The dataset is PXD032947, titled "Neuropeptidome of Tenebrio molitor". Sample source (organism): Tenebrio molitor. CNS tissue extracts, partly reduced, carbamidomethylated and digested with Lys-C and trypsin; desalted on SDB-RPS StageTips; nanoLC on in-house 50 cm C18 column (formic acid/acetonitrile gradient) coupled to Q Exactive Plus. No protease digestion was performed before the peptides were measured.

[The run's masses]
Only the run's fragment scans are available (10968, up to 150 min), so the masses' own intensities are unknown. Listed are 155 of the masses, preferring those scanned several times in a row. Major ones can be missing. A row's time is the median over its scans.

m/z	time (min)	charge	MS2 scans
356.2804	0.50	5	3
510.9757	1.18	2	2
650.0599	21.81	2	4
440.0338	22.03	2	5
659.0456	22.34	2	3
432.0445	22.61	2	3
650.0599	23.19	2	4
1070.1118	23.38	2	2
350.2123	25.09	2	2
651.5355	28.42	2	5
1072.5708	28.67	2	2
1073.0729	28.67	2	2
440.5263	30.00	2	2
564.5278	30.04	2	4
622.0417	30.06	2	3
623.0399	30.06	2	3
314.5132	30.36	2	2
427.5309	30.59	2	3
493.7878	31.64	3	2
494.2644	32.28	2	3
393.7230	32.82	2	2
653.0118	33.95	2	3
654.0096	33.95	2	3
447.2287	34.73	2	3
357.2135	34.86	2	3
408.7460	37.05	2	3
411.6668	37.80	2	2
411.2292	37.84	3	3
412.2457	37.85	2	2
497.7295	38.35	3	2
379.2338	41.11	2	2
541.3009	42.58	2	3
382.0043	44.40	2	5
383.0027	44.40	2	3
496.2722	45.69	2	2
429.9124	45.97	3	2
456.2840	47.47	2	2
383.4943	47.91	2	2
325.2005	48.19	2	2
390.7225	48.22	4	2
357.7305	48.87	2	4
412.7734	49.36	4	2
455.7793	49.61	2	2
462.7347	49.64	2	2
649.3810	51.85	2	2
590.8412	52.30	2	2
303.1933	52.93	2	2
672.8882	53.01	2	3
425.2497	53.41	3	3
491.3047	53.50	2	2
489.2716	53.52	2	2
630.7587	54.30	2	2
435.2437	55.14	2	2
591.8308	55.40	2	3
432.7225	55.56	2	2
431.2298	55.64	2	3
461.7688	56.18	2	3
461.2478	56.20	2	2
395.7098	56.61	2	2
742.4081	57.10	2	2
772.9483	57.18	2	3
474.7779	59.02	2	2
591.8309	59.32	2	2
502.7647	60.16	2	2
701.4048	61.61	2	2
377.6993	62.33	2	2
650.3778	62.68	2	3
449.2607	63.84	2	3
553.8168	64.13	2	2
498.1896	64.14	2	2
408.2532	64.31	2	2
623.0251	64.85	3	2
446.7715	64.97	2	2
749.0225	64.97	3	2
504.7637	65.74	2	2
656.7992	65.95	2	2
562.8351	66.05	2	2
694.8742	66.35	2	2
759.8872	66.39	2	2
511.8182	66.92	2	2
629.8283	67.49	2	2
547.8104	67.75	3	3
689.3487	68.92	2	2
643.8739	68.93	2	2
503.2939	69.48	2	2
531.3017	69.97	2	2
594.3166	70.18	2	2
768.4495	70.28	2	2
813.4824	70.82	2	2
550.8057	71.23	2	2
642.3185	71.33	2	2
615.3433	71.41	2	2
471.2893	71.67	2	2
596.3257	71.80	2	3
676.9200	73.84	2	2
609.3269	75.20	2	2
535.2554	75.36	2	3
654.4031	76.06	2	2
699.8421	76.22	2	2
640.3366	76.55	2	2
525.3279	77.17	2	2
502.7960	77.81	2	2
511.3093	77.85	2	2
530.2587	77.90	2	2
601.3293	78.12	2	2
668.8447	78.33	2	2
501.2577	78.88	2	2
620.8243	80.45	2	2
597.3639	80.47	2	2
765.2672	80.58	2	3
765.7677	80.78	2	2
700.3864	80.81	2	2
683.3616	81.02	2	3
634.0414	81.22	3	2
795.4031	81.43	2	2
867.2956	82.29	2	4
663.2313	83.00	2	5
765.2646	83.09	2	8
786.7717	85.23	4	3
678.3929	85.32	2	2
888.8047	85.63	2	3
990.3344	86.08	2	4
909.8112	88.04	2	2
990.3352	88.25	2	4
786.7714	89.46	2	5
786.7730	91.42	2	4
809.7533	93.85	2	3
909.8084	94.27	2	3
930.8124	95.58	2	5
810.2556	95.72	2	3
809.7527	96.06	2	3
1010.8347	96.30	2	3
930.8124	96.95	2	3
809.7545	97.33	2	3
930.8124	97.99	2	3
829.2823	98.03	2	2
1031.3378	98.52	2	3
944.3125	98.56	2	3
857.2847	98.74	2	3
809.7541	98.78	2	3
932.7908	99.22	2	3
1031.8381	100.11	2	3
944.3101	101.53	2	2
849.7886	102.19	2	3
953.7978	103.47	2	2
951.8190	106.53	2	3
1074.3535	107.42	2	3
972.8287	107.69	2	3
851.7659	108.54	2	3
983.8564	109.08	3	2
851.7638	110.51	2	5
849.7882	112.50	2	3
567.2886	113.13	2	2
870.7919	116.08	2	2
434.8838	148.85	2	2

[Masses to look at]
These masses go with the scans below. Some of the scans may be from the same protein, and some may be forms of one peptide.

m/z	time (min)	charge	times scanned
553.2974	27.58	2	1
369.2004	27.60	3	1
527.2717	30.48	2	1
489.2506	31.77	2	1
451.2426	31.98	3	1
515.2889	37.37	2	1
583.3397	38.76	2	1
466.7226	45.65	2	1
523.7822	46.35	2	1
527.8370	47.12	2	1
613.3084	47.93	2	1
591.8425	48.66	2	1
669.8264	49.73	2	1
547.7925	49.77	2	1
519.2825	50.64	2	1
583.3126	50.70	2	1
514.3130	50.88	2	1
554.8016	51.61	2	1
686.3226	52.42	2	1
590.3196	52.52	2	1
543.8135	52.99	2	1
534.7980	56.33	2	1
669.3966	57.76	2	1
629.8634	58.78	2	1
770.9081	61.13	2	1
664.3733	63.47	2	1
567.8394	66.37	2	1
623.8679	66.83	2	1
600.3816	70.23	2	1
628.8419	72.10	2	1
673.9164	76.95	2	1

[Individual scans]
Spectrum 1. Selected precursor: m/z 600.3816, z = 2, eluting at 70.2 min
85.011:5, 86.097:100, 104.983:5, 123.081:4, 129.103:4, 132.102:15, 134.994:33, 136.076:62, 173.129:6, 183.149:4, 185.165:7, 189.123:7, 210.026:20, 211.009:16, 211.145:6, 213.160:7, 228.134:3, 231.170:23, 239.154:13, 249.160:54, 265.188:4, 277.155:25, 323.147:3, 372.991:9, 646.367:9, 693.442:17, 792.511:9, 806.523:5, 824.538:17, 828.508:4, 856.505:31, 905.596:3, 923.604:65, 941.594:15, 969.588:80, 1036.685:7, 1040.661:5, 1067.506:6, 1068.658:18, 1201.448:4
Top candidate: YLVNRPILVL [confident, 99%]
Source protein: Fascin-like domain-containing protein (GEV33_012986, A0A8J6H832)
Peak identities: [(86.097, "immonium L/I"), (132.102, "y1+"), (136.076, "immonium Y"), (183.149, "int(PI-CO)"), (211.145, "int(PI)"), (213.160, "y2-H2O+"), (231.170, "y2+"), (249.160, "a2+"), (277.155, "b2+"), (646.367, "b5+"), (824.538, "y7+"), (828.508, "a7+"), (856.505, "b7+"), (923.604, "y8+"), (941.594, "a8+"), (969.588, "b8+"), (1036.685, "y9+"), (1040.661, "a9+"), (1068.658, "b9+")]

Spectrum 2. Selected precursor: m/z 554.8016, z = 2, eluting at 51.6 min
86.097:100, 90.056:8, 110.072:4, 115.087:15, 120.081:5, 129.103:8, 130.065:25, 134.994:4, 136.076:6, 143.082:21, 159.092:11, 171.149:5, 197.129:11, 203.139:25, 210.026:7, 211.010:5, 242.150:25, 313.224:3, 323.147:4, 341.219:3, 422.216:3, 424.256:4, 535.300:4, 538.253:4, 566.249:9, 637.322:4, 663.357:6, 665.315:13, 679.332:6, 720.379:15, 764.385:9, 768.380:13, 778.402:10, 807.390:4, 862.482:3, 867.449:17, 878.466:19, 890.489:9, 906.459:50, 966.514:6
Top candidate: AAVVGHQGWLA [confident, 99%]
Source protein: Voltage-dependent anion-selective channel (GEV33_012899, A0A8J6H801)
Peak identities: [(86.097, "immonium L/I"), (90.056, "y1+"), (110.072, "immonium H"), (115.087, "a2+"), (143.082, "b2+"), (159.092, "immonium W"), (203.139, "y2+"), (242.150, "b3+"), (313.224, "a4+"), (323.147, "int(GHQ)"), (341.219, "b4+"), (422.216, "int(VGHQ)"), (535.300, "b6+"), (663.357, "b7+"), (720.379, "b8+"), (768.380, "y7+"), (867.449, "y8+"), (878.466, "a9+"), (906.459, "b9+"), (966.514, "y9+")]

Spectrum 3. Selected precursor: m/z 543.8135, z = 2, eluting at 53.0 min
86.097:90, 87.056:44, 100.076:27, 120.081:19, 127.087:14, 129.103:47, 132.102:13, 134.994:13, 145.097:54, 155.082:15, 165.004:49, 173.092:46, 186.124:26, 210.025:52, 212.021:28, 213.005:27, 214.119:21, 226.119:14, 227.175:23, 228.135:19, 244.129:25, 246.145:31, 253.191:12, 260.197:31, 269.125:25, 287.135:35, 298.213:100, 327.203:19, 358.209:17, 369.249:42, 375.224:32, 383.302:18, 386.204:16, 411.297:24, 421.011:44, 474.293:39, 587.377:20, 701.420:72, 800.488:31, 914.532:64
Top candidate: ATNVNIVDKL [confident, 99%]
Source protein: superoxide dismutase (GEV33_011676, A0A8J6L7V8)
Peak identities: [(86.097, "immonium L/I"), (87.056, "immonium N"), (132.102, "y1+"), (145.097, "a2+"), (155.082, "b2-H2O+"), (173.092, "b2+"), (186.124, "int(NV-CO)"), (214.119, "int(NV)"), (228.135, "int(NI)"), (244.129, "int(DK)"), (260.197, "y2+"), (269.125, "b3-H2O+"), (287.135, "b3+"), (327.203, "int(VNI)"), (358.209, "a4+"), (375.224, "y3+"), (386.204, "b4+"), (474.293, "y4+"), (587.377, "y5+"), (701.420, "y6+"), (800.488, "y7+"), (914.532, "y8+")]

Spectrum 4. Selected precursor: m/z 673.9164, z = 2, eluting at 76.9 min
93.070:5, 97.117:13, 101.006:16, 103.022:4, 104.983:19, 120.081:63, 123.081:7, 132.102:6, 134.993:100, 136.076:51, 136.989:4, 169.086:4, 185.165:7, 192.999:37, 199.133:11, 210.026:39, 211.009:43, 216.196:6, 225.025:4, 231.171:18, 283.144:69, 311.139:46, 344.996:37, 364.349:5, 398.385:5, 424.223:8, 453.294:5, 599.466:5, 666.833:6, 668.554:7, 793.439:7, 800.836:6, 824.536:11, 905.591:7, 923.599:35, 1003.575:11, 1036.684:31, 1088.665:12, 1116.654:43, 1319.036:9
Against scan 1, the neutral mass is about 147.07 Da heavier. The peaks in common include that scan's y1+, y2+, y7+, y8+ and y9+. Shifted by that mass: that scan's b2+ to 424.223 (b3+ here), b5+ to 793.439 (b6+ here), b7+ to 1003.575 (b8+ here), b8+ to 1116.654 (b9+ here).
Top candidate: FYLVNRPILVL [confident, 99%]
Source protein: Fascin-like domain-containing protein (GEV33_012986, A0A8J6H832)
Peak identities: [(120.081, "immonium F"), (132.102, "y1+"), (136.076, "immonium Y"), (231.171, "y2+"), (283.144, "a2+"), (311.139, "b2+"), (424.223, "b3+"), (793.439, "b6+"), (824.536, "y7+"), (923.599, "y8+"), (1003.575, "b8+"), (1036.684, "y9+"), (1088.665, "a9+"), (1116.654, "b9+")]

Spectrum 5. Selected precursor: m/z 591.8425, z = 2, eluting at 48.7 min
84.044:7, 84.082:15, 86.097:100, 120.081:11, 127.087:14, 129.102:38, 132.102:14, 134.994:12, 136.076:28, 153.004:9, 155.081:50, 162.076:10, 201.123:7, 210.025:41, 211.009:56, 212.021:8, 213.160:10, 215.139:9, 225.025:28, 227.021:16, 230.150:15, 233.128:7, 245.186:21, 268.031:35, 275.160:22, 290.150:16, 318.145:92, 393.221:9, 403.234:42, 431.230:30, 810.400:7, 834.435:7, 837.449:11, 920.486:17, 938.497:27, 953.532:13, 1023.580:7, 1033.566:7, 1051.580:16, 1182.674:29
Top candidate: TKKTSFGSTLL [fairly confident, 90%]
Source protein: arginine kinase (GEV33_003663, A0A8J6LH90)
Peak identities: [(84.082, "immonium K-NH3"), (86.097, "immonium L/I"), (120.081, "immonium F"), (132.102, "y1+"), (230.150, "b2+"), (245.186, "y2+"), (837.449, "b8+"), (920.486, "b9-H2O+"), (938.497, "b9+"), (953.532, "y9+"), (1023.580, "a10+"), (1033.566, "b10-H2O+"), (1051.580, "b10+"), (1182.674, "precursor+")]

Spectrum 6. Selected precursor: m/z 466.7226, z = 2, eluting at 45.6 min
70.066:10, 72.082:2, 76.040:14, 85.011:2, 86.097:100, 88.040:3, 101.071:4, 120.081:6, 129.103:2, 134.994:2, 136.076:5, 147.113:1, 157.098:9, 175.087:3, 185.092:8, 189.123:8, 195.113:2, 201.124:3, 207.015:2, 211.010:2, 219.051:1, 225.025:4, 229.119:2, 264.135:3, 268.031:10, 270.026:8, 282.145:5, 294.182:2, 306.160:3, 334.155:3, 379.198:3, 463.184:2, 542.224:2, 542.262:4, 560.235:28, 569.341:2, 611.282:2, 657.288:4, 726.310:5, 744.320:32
Top candidate: SPPPYSDLG [fairly confident, 95%]
Source protein: Voltage-dependent anion-selective channel (GEV33_012899, A0A8J6H801)
Peak identities: [(70.066, "immonium P"), (76.040, "y1+"), (86.097, "immonium L/I"), (88.040, "immonium D"), (136.076, "immonium Y"), (157.098, "a2+"), (185.092, "b2+"), (189.123, "y2+"), (195.113, "int(PP)"), (201.124, "int(DL-CO)"), (229.119, "int(DL)"), (264.135, "b3-H2O+"), (282.145, "b3+"), (379.198, "b4+"), (463.184, "int(PYSD)"), (542.262, "b5+"), (560.235, "int(PPYSD)"), (611.282, "b6-H2O+"), (657.288, "int(PPPYSD)"), (726.310, "b7-H2O+"), (744.320, "b7+")]

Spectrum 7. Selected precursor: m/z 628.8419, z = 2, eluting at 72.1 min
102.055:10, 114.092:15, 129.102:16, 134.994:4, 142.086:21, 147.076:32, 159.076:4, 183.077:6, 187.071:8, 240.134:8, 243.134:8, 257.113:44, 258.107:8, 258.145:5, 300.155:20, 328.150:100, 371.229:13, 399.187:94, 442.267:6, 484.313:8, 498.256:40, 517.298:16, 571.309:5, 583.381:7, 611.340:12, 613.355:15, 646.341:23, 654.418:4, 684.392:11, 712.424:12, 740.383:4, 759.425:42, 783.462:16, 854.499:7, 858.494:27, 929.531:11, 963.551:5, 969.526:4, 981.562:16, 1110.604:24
Top candidate: [+42.0106]-VDAAVLEKLEAG [confident, 99%]
Source protein: arginine kinase (GEV33_003663, A0A8J6LH90)
Peak identities: [(102.055, "immonium E"), (114.092, "a1+"), (142.086, "b1+"), (147.076, "y2+"), (159.076, "int(DA-CO)"), (187.071, "int(DA)"), (240.134, "int(EK-H2O)"), (243.134, "int(LE)"), (257.113, "b2+"), (258.107, "y3-H2O+"), (258.145, "int(EK)"), (300.155, "a3+"), (328.150, "b3+"), (371.229, "int(LEK)"), (399.187, "b4+"), (442.267, "int(KLEA)"), (484.313, "int(LEKL)"), (498.256, "b5+"), (517.298, "y5+"), (611.340, "b6+"), (646.341, "y6+"), (740.383, "b7+"), (759.425, "y7+"), (858.494, "y8+"), (929.531, "y9+"), (963.551, "b9-H2O+"), (981.562, "b9+"), (1110.604, "b10+")]

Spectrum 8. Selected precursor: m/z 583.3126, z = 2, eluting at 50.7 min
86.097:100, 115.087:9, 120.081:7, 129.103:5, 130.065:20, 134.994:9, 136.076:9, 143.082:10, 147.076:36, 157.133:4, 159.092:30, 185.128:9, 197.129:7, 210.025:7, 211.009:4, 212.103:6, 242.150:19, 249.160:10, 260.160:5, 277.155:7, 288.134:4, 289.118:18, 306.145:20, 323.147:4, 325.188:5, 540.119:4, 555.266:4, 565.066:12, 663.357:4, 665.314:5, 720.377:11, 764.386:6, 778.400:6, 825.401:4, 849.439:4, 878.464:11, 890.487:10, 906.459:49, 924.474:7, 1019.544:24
Compared with scan 2, the neutral mass is about 57.02 Da heavier. The peaks in common include scan 2's b2+, b3+, b7+, b8+ and b9+. Moved by the same mass: scan 2's y1+ to 147.076 (y2+ here), y2+ to 260.160 (y3+ here), y7+ to 825.401 (y8+ here), y8+ to 924.474 (y9+ here).
Top candidate: AAVVGHQGWLAG [confident, 99%]
Source protein: Voltage-dependent anion-selective channel (GEV33_012899, A0A8J6H801)
Peak identities: [(86.097, "immonium L/I"), (115.087, "a2+"), (143.082, "b2+"), (147.076, "y2+"), (157.133, "int(LA-CO)"), (159.092, "immonium W"), (185.128, "int(LA)"), (242.150, "b3+"), (260.160, "y3+"), (323.147, "int(GHQ)"), (663.357, "b7+"), (720.377, "b8+"), (825.401, "y8+"), (878.464, "a9+"), (906.459, "b9+"), (924.474, "y9+"), (1019.544, "b10+")]

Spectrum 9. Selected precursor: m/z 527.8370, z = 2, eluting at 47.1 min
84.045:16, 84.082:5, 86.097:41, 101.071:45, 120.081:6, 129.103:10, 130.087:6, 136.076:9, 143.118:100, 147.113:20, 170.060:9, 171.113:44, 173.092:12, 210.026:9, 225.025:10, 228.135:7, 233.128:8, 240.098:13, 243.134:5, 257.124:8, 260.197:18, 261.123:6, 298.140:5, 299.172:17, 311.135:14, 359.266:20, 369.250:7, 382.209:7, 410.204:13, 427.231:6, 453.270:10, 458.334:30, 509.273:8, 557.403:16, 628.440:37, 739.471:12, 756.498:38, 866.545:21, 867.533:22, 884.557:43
Top candidate: AVQQAVVVLK [confident, 99%]
Source protein: superoxide dismutase (GEV33_011676, A0A8J6L7V8)
Peak identities: [(84.045, "immonium Q-NH3"), (84.082, "immonium K-NH3"), (86.097, "immonium L/I"), (101.071, "immonium Q"), (129.103, "y1-H2O+"), (130.087, "y1-NH3+"), (143.118, "a2+"), (147.113, "y1+"), (171.113, "b2+"), (228.135, "int(VQ)"), (257.124, "int(QQ)"), (260.197, "y2+"), (299.172, "b3+"), (359.266, "y3+"), (369.250, "int(AVVV)"), (410.204, "b4-NH3+"), (427.231, "b4+"), (458.334, "y4+"), (557.403, "y5+"), (628.440, "y6+"), (739.471, "y7-NH3+"), (756.498, "y7+"), (867.533, "y8-NH3+"), (884.557, "y8+")]

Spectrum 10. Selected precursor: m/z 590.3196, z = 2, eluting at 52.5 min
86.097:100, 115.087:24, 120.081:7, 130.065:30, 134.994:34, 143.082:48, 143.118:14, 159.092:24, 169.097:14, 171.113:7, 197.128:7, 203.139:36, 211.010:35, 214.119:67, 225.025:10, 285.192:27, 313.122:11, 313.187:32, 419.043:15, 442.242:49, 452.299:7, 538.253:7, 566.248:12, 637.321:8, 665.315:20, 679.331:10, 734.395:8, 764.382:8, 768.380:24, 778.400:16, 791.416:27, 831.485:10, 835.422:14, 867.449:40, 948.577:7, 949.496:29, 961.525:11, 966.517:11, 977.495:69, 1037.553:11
Relative to scan 2, this peptide measures about 71.04 Da heavier. The peaks in common include scan 2's b2+, y2+, y7+, y8+ and y9+. Shifted by that mass: that scan's b3+ to 313.187 (b4+ here), b7+ to 734.395 (b8+ here), b8+ to 791.416 (b9+ here), b9+ to 977.495 (b10+ here).
Top candidate: AAAVVGHQGWLA [confident, 99%]
Source protein: Voltage-dependent anion-selective channel (GEV33_012899, A0A8J6H801)
Peak identities: [(86.097, "immonium L/I"), (115.087, "a2+"), (143.082, "b2+"), (143.118, "int(AV-CO)"), (159.092, "immonium W"), (171.113, "int(AV)"), (203.139, "y2+"), (214.119, "b3+"), (285.192, "a4+"), (313.187, "b4+"), (734.395, "b8+"), (768.380, "y7+"), (791.416, "b9+"), (867.449, "y8+"), (949.496, "y9-NH3+"), (966.517, "y9+"), (977.495, "b10+"), (1037.553, "y10+")]

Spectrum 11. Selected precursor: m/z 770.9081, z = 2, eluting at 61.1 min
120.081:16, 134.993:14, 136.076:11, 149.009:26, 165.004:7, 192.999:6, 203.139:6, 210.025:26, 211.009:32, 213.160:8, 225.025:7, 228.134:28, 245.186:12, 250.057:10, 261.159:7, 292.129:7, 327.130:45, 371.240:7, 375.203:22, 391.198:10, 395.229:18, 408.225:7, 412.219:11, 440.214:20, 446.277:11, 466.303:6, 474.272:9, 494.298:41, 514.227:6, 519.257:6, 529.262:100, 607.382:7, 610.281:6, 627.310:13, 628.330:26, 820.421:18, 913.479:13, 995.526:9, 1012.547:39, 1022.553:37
Top candidate: INYQPPTVVPGGDLA [fairly confident, 90%]
Source protein: Tubulin alpha chain (GEV33_008697, A0A8J6HG40)
Peak identities: [(136.076, "immonium Y"), (203.139, "y2+"), (228.134, "b2+"), (327.130, "int(PGGD)"), (391.198, "b3+"), (395.229, "int(PPTV)"), (440.214, "int(PGGDL)"), (494.298, "int(PPTVV)"), (519.257, "b4+"), (529.262, "y6+"), (628.330, "y7+"), (913.479, "b8+"), (995.526, "b9-NH3+"), (1012.547, "b9+"), (1022.553, "y11+")]

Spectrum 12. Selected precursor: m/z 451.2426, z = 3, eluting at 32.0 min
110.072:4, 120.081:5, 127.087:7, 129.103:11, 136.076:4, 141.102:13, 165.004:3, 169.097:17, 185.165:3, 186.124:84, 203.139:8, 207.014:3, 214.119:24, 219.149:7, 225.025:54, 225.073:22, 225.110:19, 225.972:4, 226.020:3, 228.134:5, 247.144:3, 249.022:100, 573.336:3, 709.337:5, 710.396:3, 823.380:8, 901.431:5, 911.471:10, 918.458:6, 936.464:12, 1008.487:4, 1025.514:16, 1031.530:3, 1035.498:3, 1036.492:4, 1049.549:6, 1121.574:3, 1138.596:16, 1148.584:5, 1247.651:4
Top candidate: NVINGGSHAGNKLA [fairly confident, 90%]
Source protein: Enolase (GEV33_003894, A0A8J6HQE3)
Peak identities: [(110.072, "immonium H"), (186.124, "a2+"), (203.139, "y2+"), (214.119, "b2+"), (573.336, "y6+"), (710.396, "y7+"), (911.471, "y10+"), (1008.487, "y11-NH3+"), (1025.514, "y11+"), (1121.574, "y12-NH3+"), (1138.596, "y12+")]

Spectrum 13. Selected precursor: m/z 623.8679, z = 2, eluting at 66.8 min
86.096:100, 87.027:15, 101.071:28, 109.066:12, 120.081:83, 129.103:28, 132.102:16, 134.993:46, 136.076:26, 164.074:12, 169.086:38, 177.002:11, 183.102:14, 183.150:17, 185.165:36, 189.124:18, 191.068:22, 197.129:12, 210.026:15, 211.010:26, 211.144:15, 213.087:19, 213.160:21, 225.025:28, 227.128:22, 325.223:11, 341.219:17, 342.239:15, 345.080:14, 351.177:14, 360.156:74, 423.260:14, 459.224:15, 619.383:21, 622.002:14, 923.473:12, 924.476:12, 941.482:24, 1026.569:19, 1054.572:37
Top candidate: IVQWTPVKYL [confident, 98%]
Source protein: Multifunctional fusion protein (GEV33_008301, A0A8J6LI58)
Peak identities: [(86.096, "immonium L/I"), (101.071, "immonium Q"), (132.102, "y1+"), (136.076, "immonium Y"), (185.165, "a2+"), (213.160, "b2+"), (325.223, "int(PVK)"), (341.219, "b3+"), (423.260, "y3+"), (619.383, "y5+")]

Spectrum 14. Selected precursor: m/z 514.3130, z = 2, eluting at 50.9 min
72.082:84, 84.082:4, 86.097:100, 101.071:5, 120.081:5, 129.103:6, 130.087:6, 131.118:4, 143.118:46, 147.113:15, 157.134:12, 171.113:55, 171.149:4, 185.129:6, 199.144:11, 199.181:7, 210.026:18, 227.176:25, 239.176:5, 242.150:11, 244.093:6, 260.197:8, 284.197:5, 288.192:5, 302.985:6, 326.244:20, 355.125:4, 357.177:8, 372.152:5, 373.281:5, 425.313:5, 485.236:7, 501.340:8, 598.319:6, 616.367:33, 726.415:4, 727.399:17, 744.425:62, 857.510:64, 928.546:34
Top candidate: VAIQDQLLK [confident, 99%]
Source protein: Voltage-dependent anion-selective channel (GEV33_012899, A0A8J6H801)
Peak identities: [(72.082, "immonium V"), (84.082, "immonium K-NH3"), (86.097, "immonium L/I"), (101.071, "immonium Q"), (129.103, "y1-H2O+"), (130.087, "y1-NH3+"), (143.118, "a2+"), (147.113, "y1+"), (157.134, "int(AI-CO)"), (171.113, "b2+"), (185.129, "int(AI)"), (199.181, "int(LL-CO)"), (227.176, "int(LL)"), (242.150, "int(IQ)"), (244.093, "int(QD)"), (260.197, "y2+"), (284.197, "b3+"), (357.177, "int(IQD)"), (372.152, "int(QDQ)"), (373.281, "y3+"), (485.236, "int(IQDQ)"), (501.340, "y4+"), (616.367, "y5+"), (726.415, "y6-H2O+"), (727.399, "y6-NH3+"), (744.425, "y6+"), (857.510, "y7+"), (928.546, "y8+")]

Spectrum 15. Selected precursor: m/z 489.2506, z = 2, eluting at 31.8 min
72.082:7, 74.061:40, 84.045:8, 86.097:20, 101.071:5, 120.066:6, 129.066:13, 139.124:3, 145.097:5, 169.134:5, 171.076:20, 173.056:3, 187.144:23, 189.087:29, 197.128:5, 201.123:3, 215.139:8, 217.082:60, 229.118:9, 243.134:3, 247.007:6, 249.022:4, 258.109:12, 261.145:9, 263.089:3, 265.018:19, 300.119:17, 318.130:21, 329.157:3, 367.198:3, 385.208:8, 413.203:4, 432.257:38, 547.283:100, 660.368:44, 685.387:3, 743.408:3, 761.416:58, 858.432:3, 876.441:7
Top candidate: TDTIDGRVT [confident, 99%]
Source protein: superoxide dismutase (GEV33_011676, A0A8J6L7V8)
Peak identities: [(72.082, "immonium V"), (74.061, "a1+"), (86.097, "immonium L/I"), (120.066, "y1+"), (173.056, "int(DG)"), (187.144, "int(TI-CO)"), (189.087, "a2+"), (197.128, "int(TI-H2O)"), (201.123, "y2-H2O+"), (215.139, "int(TI)"), (217.082, "b2+"), (229.118, "int(ID)"), (300.119, "b3-H2O+"), (318.130, "b3+"), (329.157, "int(DGR)"), (413.203, "b4-H2O+"), (432.257, "y4+"), (547.283, "y5+"), (660.368, "y6+"), (743.408, "y7-H2O+"), (761.416, "y7+"), (858.432, "b8+"), (876.441, "y8+")]

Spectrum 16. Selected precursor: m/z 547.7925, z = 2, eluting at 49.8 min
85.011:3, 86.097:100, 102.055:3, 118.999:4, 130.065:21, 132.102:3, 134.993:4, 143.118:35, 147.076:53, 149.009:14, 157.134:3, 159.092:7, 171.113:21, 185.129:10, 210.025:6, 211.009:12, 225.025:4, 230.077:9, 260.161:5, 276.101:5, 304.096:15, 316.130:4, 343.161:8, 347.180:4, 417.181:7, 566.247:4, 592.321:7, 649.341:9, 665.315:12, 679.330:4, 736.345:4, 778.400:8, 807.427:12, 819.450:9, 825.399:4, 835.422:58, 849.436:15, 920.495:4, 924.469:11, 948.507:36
Against scan 8, this peptide measures about 71.04 Da lighter. Recurring here: scan 8's y2+, y3+, y8+ and y9+. Moved by the same mass: that scan's b3+ to 171.113 (b2+ here), b7+ to 592.321 (b6+ here), b8+ to 649.341 (b7+ here), b9+ to 835.422 (b8+ here), b10+ to 948.507 (b9+ here).
Top candidate: AVVGHQGWLAG [confident, 99%]
Source protein: Voltage-dependent anion-selective channel (GEV33_012899, A0A8J6H801)
Peak identities: [(86.097, "immonium L/I"), (143.118, "a2+"), (147.076, "y2+"), (157.134, "int(LA-CO)"), (159.092, "immonium W"), (171.113, "b2+"), (185.129, "int(LA)"), (260.161, "y3+"), (592.321, "b6+"), (649.341, "b7+"), (807.427, "a8+"), (825.399, "y8+"), (835.422, "b8+"), (924.469, "y9+"), (948.507, "b9+")]

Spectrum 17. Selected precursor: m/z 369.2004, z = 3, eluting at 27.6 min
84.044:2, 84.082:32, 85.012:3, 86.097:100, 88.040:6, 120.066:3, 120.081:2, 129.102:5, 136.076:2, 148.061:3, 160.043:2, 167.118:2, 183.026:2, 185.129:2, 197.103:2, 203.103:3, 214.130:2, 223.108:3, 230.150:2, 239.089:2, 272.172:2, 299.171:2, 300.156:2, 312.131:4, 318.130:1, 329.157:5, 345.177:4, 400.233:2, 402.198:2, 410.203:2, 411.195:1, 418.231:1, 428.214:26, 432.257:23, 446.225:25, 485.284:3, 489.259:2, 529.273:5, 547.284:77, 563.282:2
Relative to scan 15, the neutral mass is about 128.09 Da heavier. Recurring here: scan 15's y1+, y4+ and y5+. Shifted by that mass: scan 15's b2+ to 345.177 (b3+ here), b3+ to 446.225 (b4+ here).
Top candidate: KTDTIDGRVT [confident, 99%]
Source protein: superoxide dismutase (GEV33_011676, A0A8J6L7V8)
Peak identities: [(84.082, "immonium K-NH3"), (86.097, "immonium L/I"), (88.040, "immonium D"), (120.066, "y1+"), (214.130, "int(GR)"), (230.150, "b2+"), (318.130, "int(TDT)"), (329.157, "b6-NH3++"), (345.177, "b3+"), (418.231, "a4+"), (428.214, "b4-H2O+"), (432.257, "y4+"), (446.225, "b4+"), (529.273, "y5-H2O+"), (547.284, "y5+")]

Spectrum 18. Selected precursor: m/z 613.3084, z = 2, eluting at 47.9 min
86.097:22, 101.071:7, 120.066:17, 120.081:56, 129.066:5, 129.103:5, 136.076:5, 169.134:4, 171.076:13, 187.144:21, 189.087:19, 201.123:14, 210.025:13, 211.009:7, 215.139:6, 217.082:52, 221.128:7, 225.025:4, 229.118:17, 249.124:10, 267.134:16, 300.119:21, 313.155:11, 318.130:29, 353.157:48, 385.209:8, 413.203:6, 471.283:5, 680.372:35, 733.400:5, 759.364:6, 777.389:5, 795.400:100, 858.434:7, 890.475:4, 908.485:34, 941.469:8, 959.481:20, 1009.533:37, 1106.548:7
Against scan 15, the neutral mass is about 248.12 Da heavier. Recurring here: that scan's b2+, b3+, b8+ and y1+. Moved by the same mass: scan 15's y4+ to 680.372 (y6+ here), y5+ to 795.400 (y7+ here), y6+ to 908.485 (y8+ here), y7+ to 1009.533 (y9+ here).
Top candidate: TDTIDGRVTFT [confident, 99%]
Source protein: superoxide dismutase (GEV33_011676, A0A8J6L7V8)
Peak identities: [(86.097, "immonium L/I"), (120.066, "y1+"), (120.081, "immonium F"), (187.144, "int(TI-CO)"), (189.087, "a2+"), (201.123, "int(VT)"), (215.139, "int(TI)"), (217.082, "b2+"), (229.118, "int(ID)"), (249.124, "y2-H2O+"), (267.134, "y2+"), (300.119, "b3-H2O+"), (318.130, "b3+"), (413.203, "b4-H2O+"), (680.372, "y6+"), (759.364, "b7+"), (777.389, "y7-H2O+"), (795.400, "y7+"), (858.434, "b8+"), (890.475, "y8-H2O+"), (908.485, "y8+"), (941.469, "b9-H2O+"), (959.481, "b9+"), (1009.533, "y9+"), (1106.548, "b10+")]

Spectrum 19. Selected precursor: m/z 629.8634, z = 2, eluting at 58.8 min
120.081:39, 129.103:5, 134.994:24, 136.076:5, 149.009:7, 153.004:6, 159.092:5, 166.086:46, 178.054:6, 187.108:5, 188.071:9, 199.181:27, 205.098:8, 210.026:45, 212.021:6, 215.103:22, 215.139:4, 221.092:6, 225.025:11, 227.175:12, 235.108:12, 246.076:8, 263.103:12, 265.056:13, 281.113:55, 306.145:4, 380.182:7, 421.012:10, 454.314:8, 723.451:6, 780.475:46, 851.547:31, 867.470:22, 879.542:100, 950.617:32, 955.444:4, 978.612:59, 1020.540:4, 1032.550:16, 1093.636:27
Top candidate: LIARPTAGVVDF [confident, 99%]
Source protein: Bifunctional purine biosynthesis protein ATIC (GEV33_013507, A0A8J6H7R5)
Peak identities: [(120.081, "immonium F"), (166.086, "y1+"), (187.108, "int(VD-CO)"), (199.181, "a2+"), (215.103, "int(VD)"), (227.175, "b2+"), (263.103, "y2-H2O+"), (281.113, "y2+"), (380.182, "y3+"), (454.314, "b4+"), (723.451, "b7+"), (780.475, "b8+"), (851.547, "a9+"), (879.542, "b9+"), (950.617, "a10+"), (978.612, "b10+"), (1032.550, "y10+"), (1093.636, "b11+")]

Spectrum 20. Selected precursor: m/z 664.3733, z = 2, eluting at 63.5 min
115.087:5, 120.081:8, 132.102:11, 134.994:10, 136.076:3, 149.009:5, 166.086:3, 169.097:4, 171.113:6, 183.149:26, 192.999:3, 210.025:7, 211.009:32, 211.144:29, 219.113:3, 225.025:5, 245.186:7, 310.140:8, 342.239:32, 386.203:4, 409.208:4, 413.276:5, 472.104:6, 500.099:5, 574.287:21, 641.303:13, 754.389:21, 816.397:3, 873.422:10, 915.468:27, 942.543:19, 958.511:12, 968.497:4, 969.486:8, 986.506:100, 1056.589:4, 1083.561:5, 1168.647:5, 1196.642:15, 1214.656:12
Top candidate: IGTNPRFEAPLL [confident, 99%]
Source protein: Kinesin-like protein unc-104 (GEV33_013237, A0A8J6H897)
Peak identities: [(120.081, "immonium F"), (132.102, "y1+"), (169.097, "int(AP)"), (171.113, "b2+"), (183.149, "int(PL-CO)"), (211.144, "int(PL)"), (245.186, "y2+"), (342.239, "y3+"), (386.203, "b4+"), (413.276, "y4+"), (915.468, "b8+"), (942.543, "y8+"), (958.511, "a9+"), (968.497, "b9-H2O+"), (969.486, "b9-NH3+"), (986.506, "b9+"), (1056.589, "y9+"), (1083.561, "b10+"), (1168.647, "a11+"), (1196.642, "b11+"), (1214.656, "y11+")]

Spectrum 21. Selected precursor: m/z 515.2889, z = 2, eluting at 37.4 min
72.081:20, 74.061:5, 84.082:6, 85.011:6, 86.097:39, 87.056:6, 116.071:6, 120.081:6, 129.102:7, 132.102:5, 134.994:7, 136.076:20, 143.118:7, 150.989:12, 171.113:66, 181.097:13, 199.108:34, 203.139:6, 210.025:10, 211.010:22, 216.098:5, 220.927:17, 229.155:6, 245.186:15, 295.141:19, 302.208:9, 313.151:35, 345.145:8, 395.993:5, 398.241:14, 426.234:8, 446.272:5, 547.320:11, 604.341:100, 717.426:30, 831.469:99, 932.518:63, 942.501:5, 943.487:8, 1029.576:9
Top candidate: PTNLGTTVRA [confident, 99%]
Source protein: arginine kinase (GEV33_003663, A0A8J6LH90)
Peak identities: [(72.081, "immonium V"), (74.061, "immonium T"), (86.097, "immonium L/I"), (87.056, "immonium N"), (171.113, "a2+"), (181.097, "b2-H2O+"), (199.108, "b2+"), (216.098, "int(TN)"), (295.141, "b3-H2O+"), (313.151, "b3+"), (398.241, "a4+"), (426.234, "b4+"), (446.272, "y4+"), (547.320, "y5+"), (604.341, "y6+"), (717.426, "y7+"), (831.469, "y8+"), (932.518, "y9+"), (1029.576, "precursor+")]

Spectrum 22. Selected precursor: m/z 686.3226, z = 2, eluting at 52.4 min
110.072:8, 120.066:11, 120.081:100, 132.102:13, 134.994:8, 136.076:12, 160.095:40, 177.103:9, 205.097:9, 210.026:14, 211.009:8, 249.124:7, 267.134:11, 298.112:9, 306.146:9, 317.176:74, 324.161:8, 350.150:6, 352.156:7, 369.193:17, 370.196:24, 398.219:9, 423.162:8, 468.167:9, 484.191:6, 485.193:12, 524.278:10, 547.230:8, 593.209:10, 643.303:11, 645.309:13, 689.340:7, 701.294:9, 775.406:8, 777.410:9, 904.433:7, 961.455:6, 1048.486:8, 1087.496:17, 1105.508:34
Top candidate: IFHSFGGGTGSGFT [confident, 99%]
Source protein: Tubulin alpha chain (GEV33_008697, A0A8J6HG40)
Peak identities: [(110.072, "immonium H"), (120.066, "y1+"), (120.081, "immonium F"), (177.103, "int(FG-CO)"), (205.097, "int(FG)"), (249.124, "y2-H2O+"), (267.134, "y2+"), (306.146, "y3-H2O+"), (398.219, "b3+"), (689.340, "b6+"), (904.433, "b9+"), (961.455, "b10+"), (1048.486, "b11+"), (1087.496, "b12-H2O+"), (1105.508, "b12+")]

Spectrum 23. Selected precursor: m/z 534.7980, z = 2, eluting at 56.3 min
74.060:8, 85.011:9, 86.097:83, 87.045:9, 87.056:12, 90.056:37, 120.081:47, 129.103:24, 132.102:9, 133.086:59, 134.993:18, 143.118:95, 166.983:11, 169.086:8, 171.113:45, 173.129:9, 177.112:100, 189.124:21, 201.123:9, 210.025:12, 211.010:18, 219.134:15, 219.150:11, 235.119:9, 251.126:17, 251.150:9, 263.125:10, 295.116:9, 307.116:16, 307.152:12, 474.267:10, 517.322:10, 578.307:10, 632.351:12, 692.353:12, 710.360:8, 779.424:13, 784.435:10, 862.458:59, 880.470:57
Top candidate: AVNPHLFTVA [confident, 99%]
Source protein: Cytosol aminopeptidase domain-containing protein (GEV33_010855, A0A8J6HD87)
Peak identities: [(74.060, "immonium T"), (86.097, "immonium L/I"), (87.056, "immonium N"), (90.056, "y1+"), (120.081, "immonium F"), (143.118, "a2+"), (171.113, "b2+"), (173.129, "int(TV-CO)"), (189.124, "y2+"), (201.123, "int(TV)"), (235.119, "int(PH)"), (251.150, "int(HL)"), (632.351, "b6+"), (779.424, "b7+"), (784.435, "y7+"), (862.458, "b8-H2O+"), (880.470, "b8+")]

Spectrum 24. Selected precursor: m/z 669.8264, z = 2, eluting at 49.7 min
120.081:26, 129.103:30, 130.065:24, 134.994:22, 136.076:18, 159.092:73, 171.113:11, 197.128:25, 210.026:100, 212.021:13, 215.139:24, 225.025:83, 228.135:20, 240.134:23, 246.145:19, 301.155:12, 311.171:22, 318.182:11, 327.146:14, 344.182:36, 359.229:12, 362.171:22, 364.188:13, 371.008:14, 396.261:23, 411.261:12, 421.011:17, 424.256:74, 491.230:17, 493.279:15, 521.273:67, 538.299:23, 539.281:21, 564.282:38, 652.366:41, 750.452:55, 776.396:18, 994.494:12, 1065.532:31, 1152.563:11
Top candidate: WSAGSNNTKFGIG [fairly confident, 90%]
Source protein: Voltage-dependent anion-selective channel (GEV33_012899, A0A8J6H801)
Peak identities: [(120.081, "immonium F"), (159.092, "immonium W"), (171.113, "y2-H2O+"), (228.135, "y3-H2O+"), (246.145, "y3+"), (327.146, "b3-H2O+"), (994.494, "y10+"), (1065.532, "y11+"), (1152.563, "y12+")]

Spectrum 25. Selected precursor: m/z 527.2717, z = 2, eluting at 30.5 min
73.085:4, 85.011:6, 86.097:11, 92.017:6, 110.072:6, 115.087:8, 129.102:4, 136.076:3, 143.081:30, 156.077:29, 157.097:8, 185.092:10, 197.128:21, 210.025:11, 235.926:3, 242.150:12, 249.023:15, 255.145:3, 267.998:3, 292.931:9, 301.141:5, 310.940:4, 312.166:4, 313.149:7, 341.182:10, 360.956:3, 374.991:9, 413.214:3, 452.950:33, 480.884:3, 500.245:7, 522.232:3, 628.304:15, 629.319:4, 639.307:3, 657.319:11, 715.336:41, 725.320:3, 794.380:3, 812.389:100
Top candidate: AAVPSGASTGVH [confident, 99%]
Source protein: Enolase (GEV33_003894, A0A8J6HQE3)
Peak identities: [(110.072, "immonium H"), (115.087, "a2+"), (129.102, "int(GV-CO)"), (143.081, "b2+"), (156.077, "y1+"), (157.097, "int(GV)"), (185.092, "int(PS)"), (197.128, "int(VP)"), (242.150, "b3+"), (255.145, "y2+"), (312.166, "y3+"), (313.149, "int(PSGA)"), (341.182, "int(VPSG)"), (413.214, "y4+"), (500.245, "y5+"), (628.304, "y7+"), (715.336, "y8+"), (794.380, "y9-H2O+"), (812.389, "y9+")]

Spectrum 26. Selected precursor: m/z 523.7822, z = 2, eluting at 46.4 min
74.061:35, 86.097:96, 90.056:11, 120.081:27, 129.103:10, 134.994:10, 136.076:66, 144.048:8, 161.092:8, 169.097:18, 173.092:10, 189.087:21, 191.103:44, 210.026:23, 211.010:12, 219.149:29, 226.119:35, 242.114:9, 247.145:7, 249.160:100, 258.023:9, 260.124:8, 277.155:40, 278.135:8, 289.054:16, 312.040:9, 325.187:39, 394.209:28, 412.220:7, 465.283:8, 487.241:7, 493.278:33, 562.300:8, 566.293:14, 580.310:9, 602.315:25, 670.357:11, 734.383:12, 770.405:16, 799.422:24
Top candidate: IYPAPQVSTA [confident, 99%]
Source protein: Tubulin alpha chain (GEV33_008697, A0A8J6HG40)
Peak identities: [(74.061, "immonium T"), (86.097, "immonium L/I"), (90.056, "y1+"), (136.076, "immonium Y"), (161.092, "int(ST-CO)"), (169.097, "int(PA)"), (173.092, "y2-H2O+"), (189.087, "int(ST)"), (191.103, "y2+"), (226.119, "int(PQ)"), (249.160, "a2+"), (260.124, "y3-H2O+"), (277.155, "b2+"), (278.135, "y3+"), (325.187, "int(PQV)"), (394.209, "int(PAPQ)"), (412.220, "int(PQVS)"), (493.278, "int(PAPQV)"), (580.310, "int(PAPQVS)"), (602.315, "y6+"), (670.357, "b6+"), (770.405, "y8+")]

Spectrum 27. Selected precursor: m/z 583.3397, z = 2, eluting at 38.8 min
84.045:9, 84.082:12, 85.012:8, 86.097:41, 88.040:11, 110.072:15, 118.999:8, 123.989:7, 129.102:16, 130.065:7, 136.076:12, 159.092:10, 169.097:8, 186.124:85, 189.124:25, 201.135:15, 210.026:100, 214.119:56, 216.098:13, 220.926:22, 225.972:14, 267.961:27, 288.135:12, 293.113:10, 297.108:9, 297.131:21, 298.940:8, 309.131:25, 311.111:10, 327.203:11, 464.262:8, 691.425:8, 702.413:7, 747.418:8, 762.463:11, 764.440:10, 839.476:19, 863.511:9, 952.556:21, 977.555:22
Top candidate: NVLHKVASQVA [confident, 99%]
Source protein: Kinesin-like protein unc-104 (GEV33_013237, A0A8J6H897)
Peak identities: [(84.045, "immonium Q-NH3"), (84.082, "immonium K-NH3"), (86.097, "immonium L/I"), (110.072, "immonium H"), (186.124, "a2+"), (189.124, "y2+"), (214.119, "b2+"), (216.098, "int(SQ)"), (327.203, "b3+"), (464.262, "b4+"), (691.425, "b6+"), (702.413, "y7+"), (762.463, "b7+"), (839.476, "y8+"), (952.556, "y9+"), (977.555, "b9+")]

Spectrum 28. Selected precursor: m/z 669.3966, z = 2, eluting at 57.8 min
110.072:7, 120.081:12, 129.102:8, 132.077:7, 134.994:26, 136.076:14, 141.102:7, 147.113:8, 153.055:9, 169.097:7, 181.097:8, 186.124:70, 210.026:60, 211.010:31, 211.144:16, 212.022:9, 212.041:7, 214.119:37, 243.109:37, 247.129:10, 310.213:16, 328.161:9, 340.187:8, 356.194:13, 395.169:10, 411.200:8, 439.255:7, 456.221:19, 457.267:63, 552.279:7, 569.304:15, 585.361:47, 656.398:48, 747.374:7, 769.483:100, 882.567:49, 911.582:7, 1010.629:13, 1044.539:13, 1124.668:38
Top candidate: NVNQIIAPELVK [confident, 99%]
Source protein: Enolase (GEV33_003894, A0A8J6HQE3)
Peak identities: [(129.102, "y1-H2O+"), (141.102, "int(AP-CO)"), (147.113, "y1+"), (169.097, "int(AP)"), (186.124, "a2+"), (214.119, "b2+"), (243.109, "int(NQ)"), (328.161, "b3+"), (340.187, "int(PEL)"), (356.194, "int(NQI)"), (439.255, "int(PELV)"), (456.221, "b4+"), (552.279, "b5-NH3+"), (569.304, "b5+"), (585.361, "y5+"), (656.398, "y6+"), (769.483, "y7+"), (882.567, "y8+"), (1010.629, "y9+"), (1124.668, "y10+")]

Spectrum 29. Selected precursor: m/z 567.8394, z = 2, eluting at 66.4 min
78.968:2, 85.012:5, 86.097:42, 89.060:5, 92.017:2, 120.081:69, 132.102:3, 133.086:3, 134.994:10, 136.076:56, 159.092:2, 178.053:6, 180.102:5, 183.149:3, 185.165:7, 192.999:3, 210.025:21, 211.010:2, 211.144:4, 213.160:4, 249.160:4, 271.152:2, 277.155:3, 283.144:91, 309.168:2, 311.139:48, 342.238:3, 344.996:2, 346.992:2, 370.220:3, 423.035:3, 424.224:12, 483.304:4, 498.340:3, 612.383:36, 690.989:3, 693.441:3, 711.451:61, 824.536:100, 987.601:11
Relative to scan 4, the neutral mass is about 212.15 Da lighter. Recurring here: that scan's b2+, b3+ and y1+. Moved by the same mass: scan 4's y7+ to 612.383 (y5+ here), y8+ to 711.451 (y6+ here), y9+ to 824.536 (y7+ here).
Top candidate: FYLVNRPIL [confident, 99%]
Source protein: Fascin-like domain-containing protein (GEV33_012986, A0A8J6H832)
Peak identities: [(86.097, "immonium L/I"), (120.081, "immonium F"), (132.102, "y1+"), (136.076, "immonium Y"), (183.149, "int(PI-CO)"), (185.165, "int(LV-CO)"), (211.144, "int(PI)"), (213.160, "int(LV)"), (249.160, "int(YL-CO)"), (271.152, "int(NR)"), (277.155, "int(YL)"), (283.144, "a2+"), (311.139, "b2+"), (342.238, "y3+"), (370.220, "int(VNR)"), (424.224, "b3+"), (483.304, "int(LVNR)"), (498.340, "y4+"), (612.383, "y5+"), (711.451, "y6+"), (824.536, "y7+"), (987.601, "y8+")]

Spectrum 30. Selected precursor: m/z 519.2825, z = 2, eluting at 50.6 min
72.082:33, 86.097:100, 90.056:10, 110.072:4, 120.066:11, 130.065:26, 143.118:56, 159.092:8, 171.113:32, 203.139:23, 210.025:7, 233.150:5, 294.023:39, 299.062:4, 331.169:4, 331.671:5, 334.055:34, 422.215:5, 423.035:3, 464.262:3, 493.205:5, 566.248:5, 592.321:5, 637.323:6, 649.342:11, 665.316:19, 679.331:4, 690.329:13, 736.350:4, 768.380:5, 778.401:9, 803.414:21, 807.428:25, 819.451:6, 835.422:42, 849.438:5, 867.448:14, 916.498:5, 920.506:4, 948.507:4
Against scan 16, the neutral mass is about 57.02 Da lighter. The peaks in common include that scan's b2+, b6+, b7+, b8+ and b9+. Moved by the same mass: scan 16's y2+ to 90.056 (y1+ here), y3+ to 203.139 (y2+ here), y8+ to 768.380 (y7+ here), y9+ to 867.448 (y8+ here).
Top candidate: AVVGHQGWLA [confident, 99%]
Source protein: Voltage-dependent anion-selective channel (GEV33_012899, A0A8J6H801)
Peak identities: [(72.082, "immonium V"), (86.097, "immonium L/I"), (90.056, "y1+"), (110.072, "immonium H"), (143.118, "a2+"), (159.092, "immonium W"), (171.113, "b2+"), (203.139, "y2+"), (422.215, "int(VGHQ)"), (464.262, "b5+"), (592.321, "b6+"), (649.342, "b7+"), (768.380, "y7+"), (807.428, "a8+"), (835.422, "b8+"), (867.448, "y8+"), (920.506, "a9+"), (948.507, "b9+")]

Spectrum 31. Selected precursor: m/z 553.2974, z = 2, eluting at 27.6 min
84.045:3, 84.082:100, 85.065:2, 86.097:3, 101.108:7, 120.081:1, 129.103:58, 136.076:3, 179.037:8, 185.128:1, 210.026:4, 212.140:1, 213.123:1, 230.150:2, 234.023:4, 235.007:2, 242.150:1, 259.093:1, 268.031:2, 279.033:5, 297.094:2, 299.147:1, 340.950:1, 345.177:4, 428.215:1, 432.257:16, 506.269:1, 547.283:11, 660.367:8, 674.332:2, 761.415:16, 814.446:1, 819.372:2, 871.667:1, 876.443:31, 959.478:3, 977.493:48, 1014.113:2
The same neutral mass as scan 17, at another charge and at about the same time. Shared peaks include scan 17's b2+, b3+, y4+ and y5+.
Top candidate: KTDTIDGRVT [confident, 99%]
Source protein: superoxide dismutase (GEV33_011676, A0A8J6L7V8)
Peak identities: [(84.082, "immonium K-NH3"), (86.097, "immonium L/I"), (101.108, "a1+"), (212.140, "b2-H2O+"), (213.123, "b2-NH3+"), (230.150, "b2+"), (345.177, "b3+"), (428.215, "b4-H2O+"), (432.257, "y4+"), (547.283, "y5+"), (660.367, "y6+"), (674.332, "b6+"), (761.415, "y7+"), (876.443, "y8+"), (959.478, "y9-H2O+"), (977.493, "y9+")]

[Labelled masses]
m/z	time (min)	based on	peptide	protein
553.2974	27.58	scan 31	KTDTIDGRVT	superoxide dismutase (A0A8J6L7V8)
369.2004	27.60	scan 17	KTDTIDGRVT	superoxide dismutase (A0A8J6L7V8)
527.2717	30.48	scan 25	AAVPSGASTGVH	Enolase (A0A8J6HQE3)
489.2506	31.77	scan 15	TDTIDGRVT	superoxide dismutase (A0A8J6L7V8)
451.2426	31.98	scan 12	NVINGGSHAGNKLA	Enolase (A0A8J6HQE3)
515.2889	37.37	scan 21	PTNLGTTVRA	arginine kinase (A0A8J6LH90)
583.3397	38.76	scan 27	NVLHKVASQVA	Kinesin-like protein unc-104 (A0A8J6H897)
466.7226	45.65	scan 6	SPPPYSDLG	Voltage-dependent anion-selective channel (A0A8J6H801)
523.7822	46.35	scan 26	IYPAPQVSTA	Tubulin alpha chain (A0A8J6HG40)
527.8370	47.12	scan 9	AVQQAVVVLK	superoxide dismutase (A0A8J6L7V8)
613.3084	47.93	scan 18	TDTIDGRVTFT	superoxide dismutase (A0A8J6L7V8)
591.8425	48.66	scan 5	TKKTSFGSTLL	arginine kinase (A0A8J6LH90)
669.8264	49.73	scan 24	WSAGSNNTKFGIG	Voltage-dependent anion-selective channel (A0A8J6H801)
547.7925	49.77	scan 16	AVVGHQGWLAG	Voltage-dependent anion-selective channel (A0A8J6H801)
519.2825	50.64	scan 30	AVVGHQGWLA	Voltage-dependent anion-selective channel (A0A8J6H801)
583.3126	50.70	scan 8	AAVVGHQGWLAG	Voltage-dependent anion-selective channel (A0A8J6H801)
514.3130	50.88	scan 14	VAIQDQLLK	Voltage-dependent anion-selective channel (A0A8J6H801)
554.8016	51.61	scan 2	AAVVGHQGWLA	Voltage-dependent anion-selective channel (A0A8J6H801)
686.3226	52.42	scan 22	IFHSFGGGTGSGFT	Tubulin alpha chain (A0A8J6HG40)
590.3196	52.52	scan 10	AAAVVGHQGWLA	Voltage-dependent anion-selective channel (A0A8J6H801)
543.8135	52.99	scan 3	ATNVNIVDKL	superoxide dismutase (A0A8J6L7V8)
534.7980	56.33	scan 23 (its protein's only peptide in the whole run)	AVNPHLFTVA	Cytosol aminopeptidase domain-containing protein (A0A8J6HD87) (rests on one peptide)
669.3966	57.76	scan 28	NVNQIIAPELVK	Enolase (A0A8J6HQE3)
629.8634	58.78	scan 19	LIARPTAGVVDF	Bifunctional purine biosynthesis protein ATIC (A0A8J6H7R5)
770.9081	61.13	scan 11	INYQPPTVVPGGDLA	Tubulin alpha chain (A0A8J6HG40)
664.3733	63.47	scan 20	IGTNPRFEAPLL	Kinesin-like protein unc-104 (A0A8J6H897)
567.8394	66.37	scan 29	FYLVNRPIL	Fascin-like domain-containing protein (A0A8J6H832)
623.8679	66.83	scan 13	IVQWTPVKYL	Multifunctional fusion protein (A0A8J6LI58)
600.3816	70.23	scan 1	YLVNRPILVL	Fascin-like domain-containing protein (A0A8J6H832)
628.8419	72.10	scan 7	[+42.0106]-VDAAVLEKLEAG	arginine kinase (A0A8J6LH90)
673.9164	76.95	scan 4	FYLVNRPILVL	Fascin-like domain-containing protein (A0A8J6H832)

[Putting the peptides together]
- Scans 1, 4 and 29: 3 peptides of Fascin-like domain-containing protein (GEV33_012986, A0A8J6H832). These scans cover residues 788-798 of its 844 residues.
- Scans 2, 6, 8, 10, 14, 16, 24 and 30: 8 peptides of Voltage-dependent anion-selective channel (GEV33_012899, A0A8J6H801). These scans cover residues 123-131, 205-213, 260-272 and 333-345 of its 406 residues.
- Scans 3, 9, 15, 17, 18 and 31: 5 peptides of superoxide dismutase (GEV33_011676, A0A8J6L7V8). These scans cover residues 17-37 and 108-117 of its 486 residues.
- Scans 5, 7 and 21: 3 peptides of arginine kinase (GEV33_003663, A0A8J6LH90). These scans cover residues 2-13, 40-50 and 271-280 of its 1942 residues.
- Scans 11, 22 and 26: 3 peptides of Tubulin alpha chain (GEV33_008697, A0A8J6HG40). These scans cover residues 137-150, 171-180 and 355-369 of its 450 residues.
- Scans 12, 25 and 28: 3 peptides of Enolase (GEV33_003894, A0A8J6HQE3). These scans cover residues 122-133, 157-168 and 240-253 of its 908 residues.
- Scans 20 and 27: 2 peptides of Kinesin-like protein unc-104 (GEV33_013237, A0A8J6H897). These scans cover residues 411-422 and 518-528 of its 1448 residues.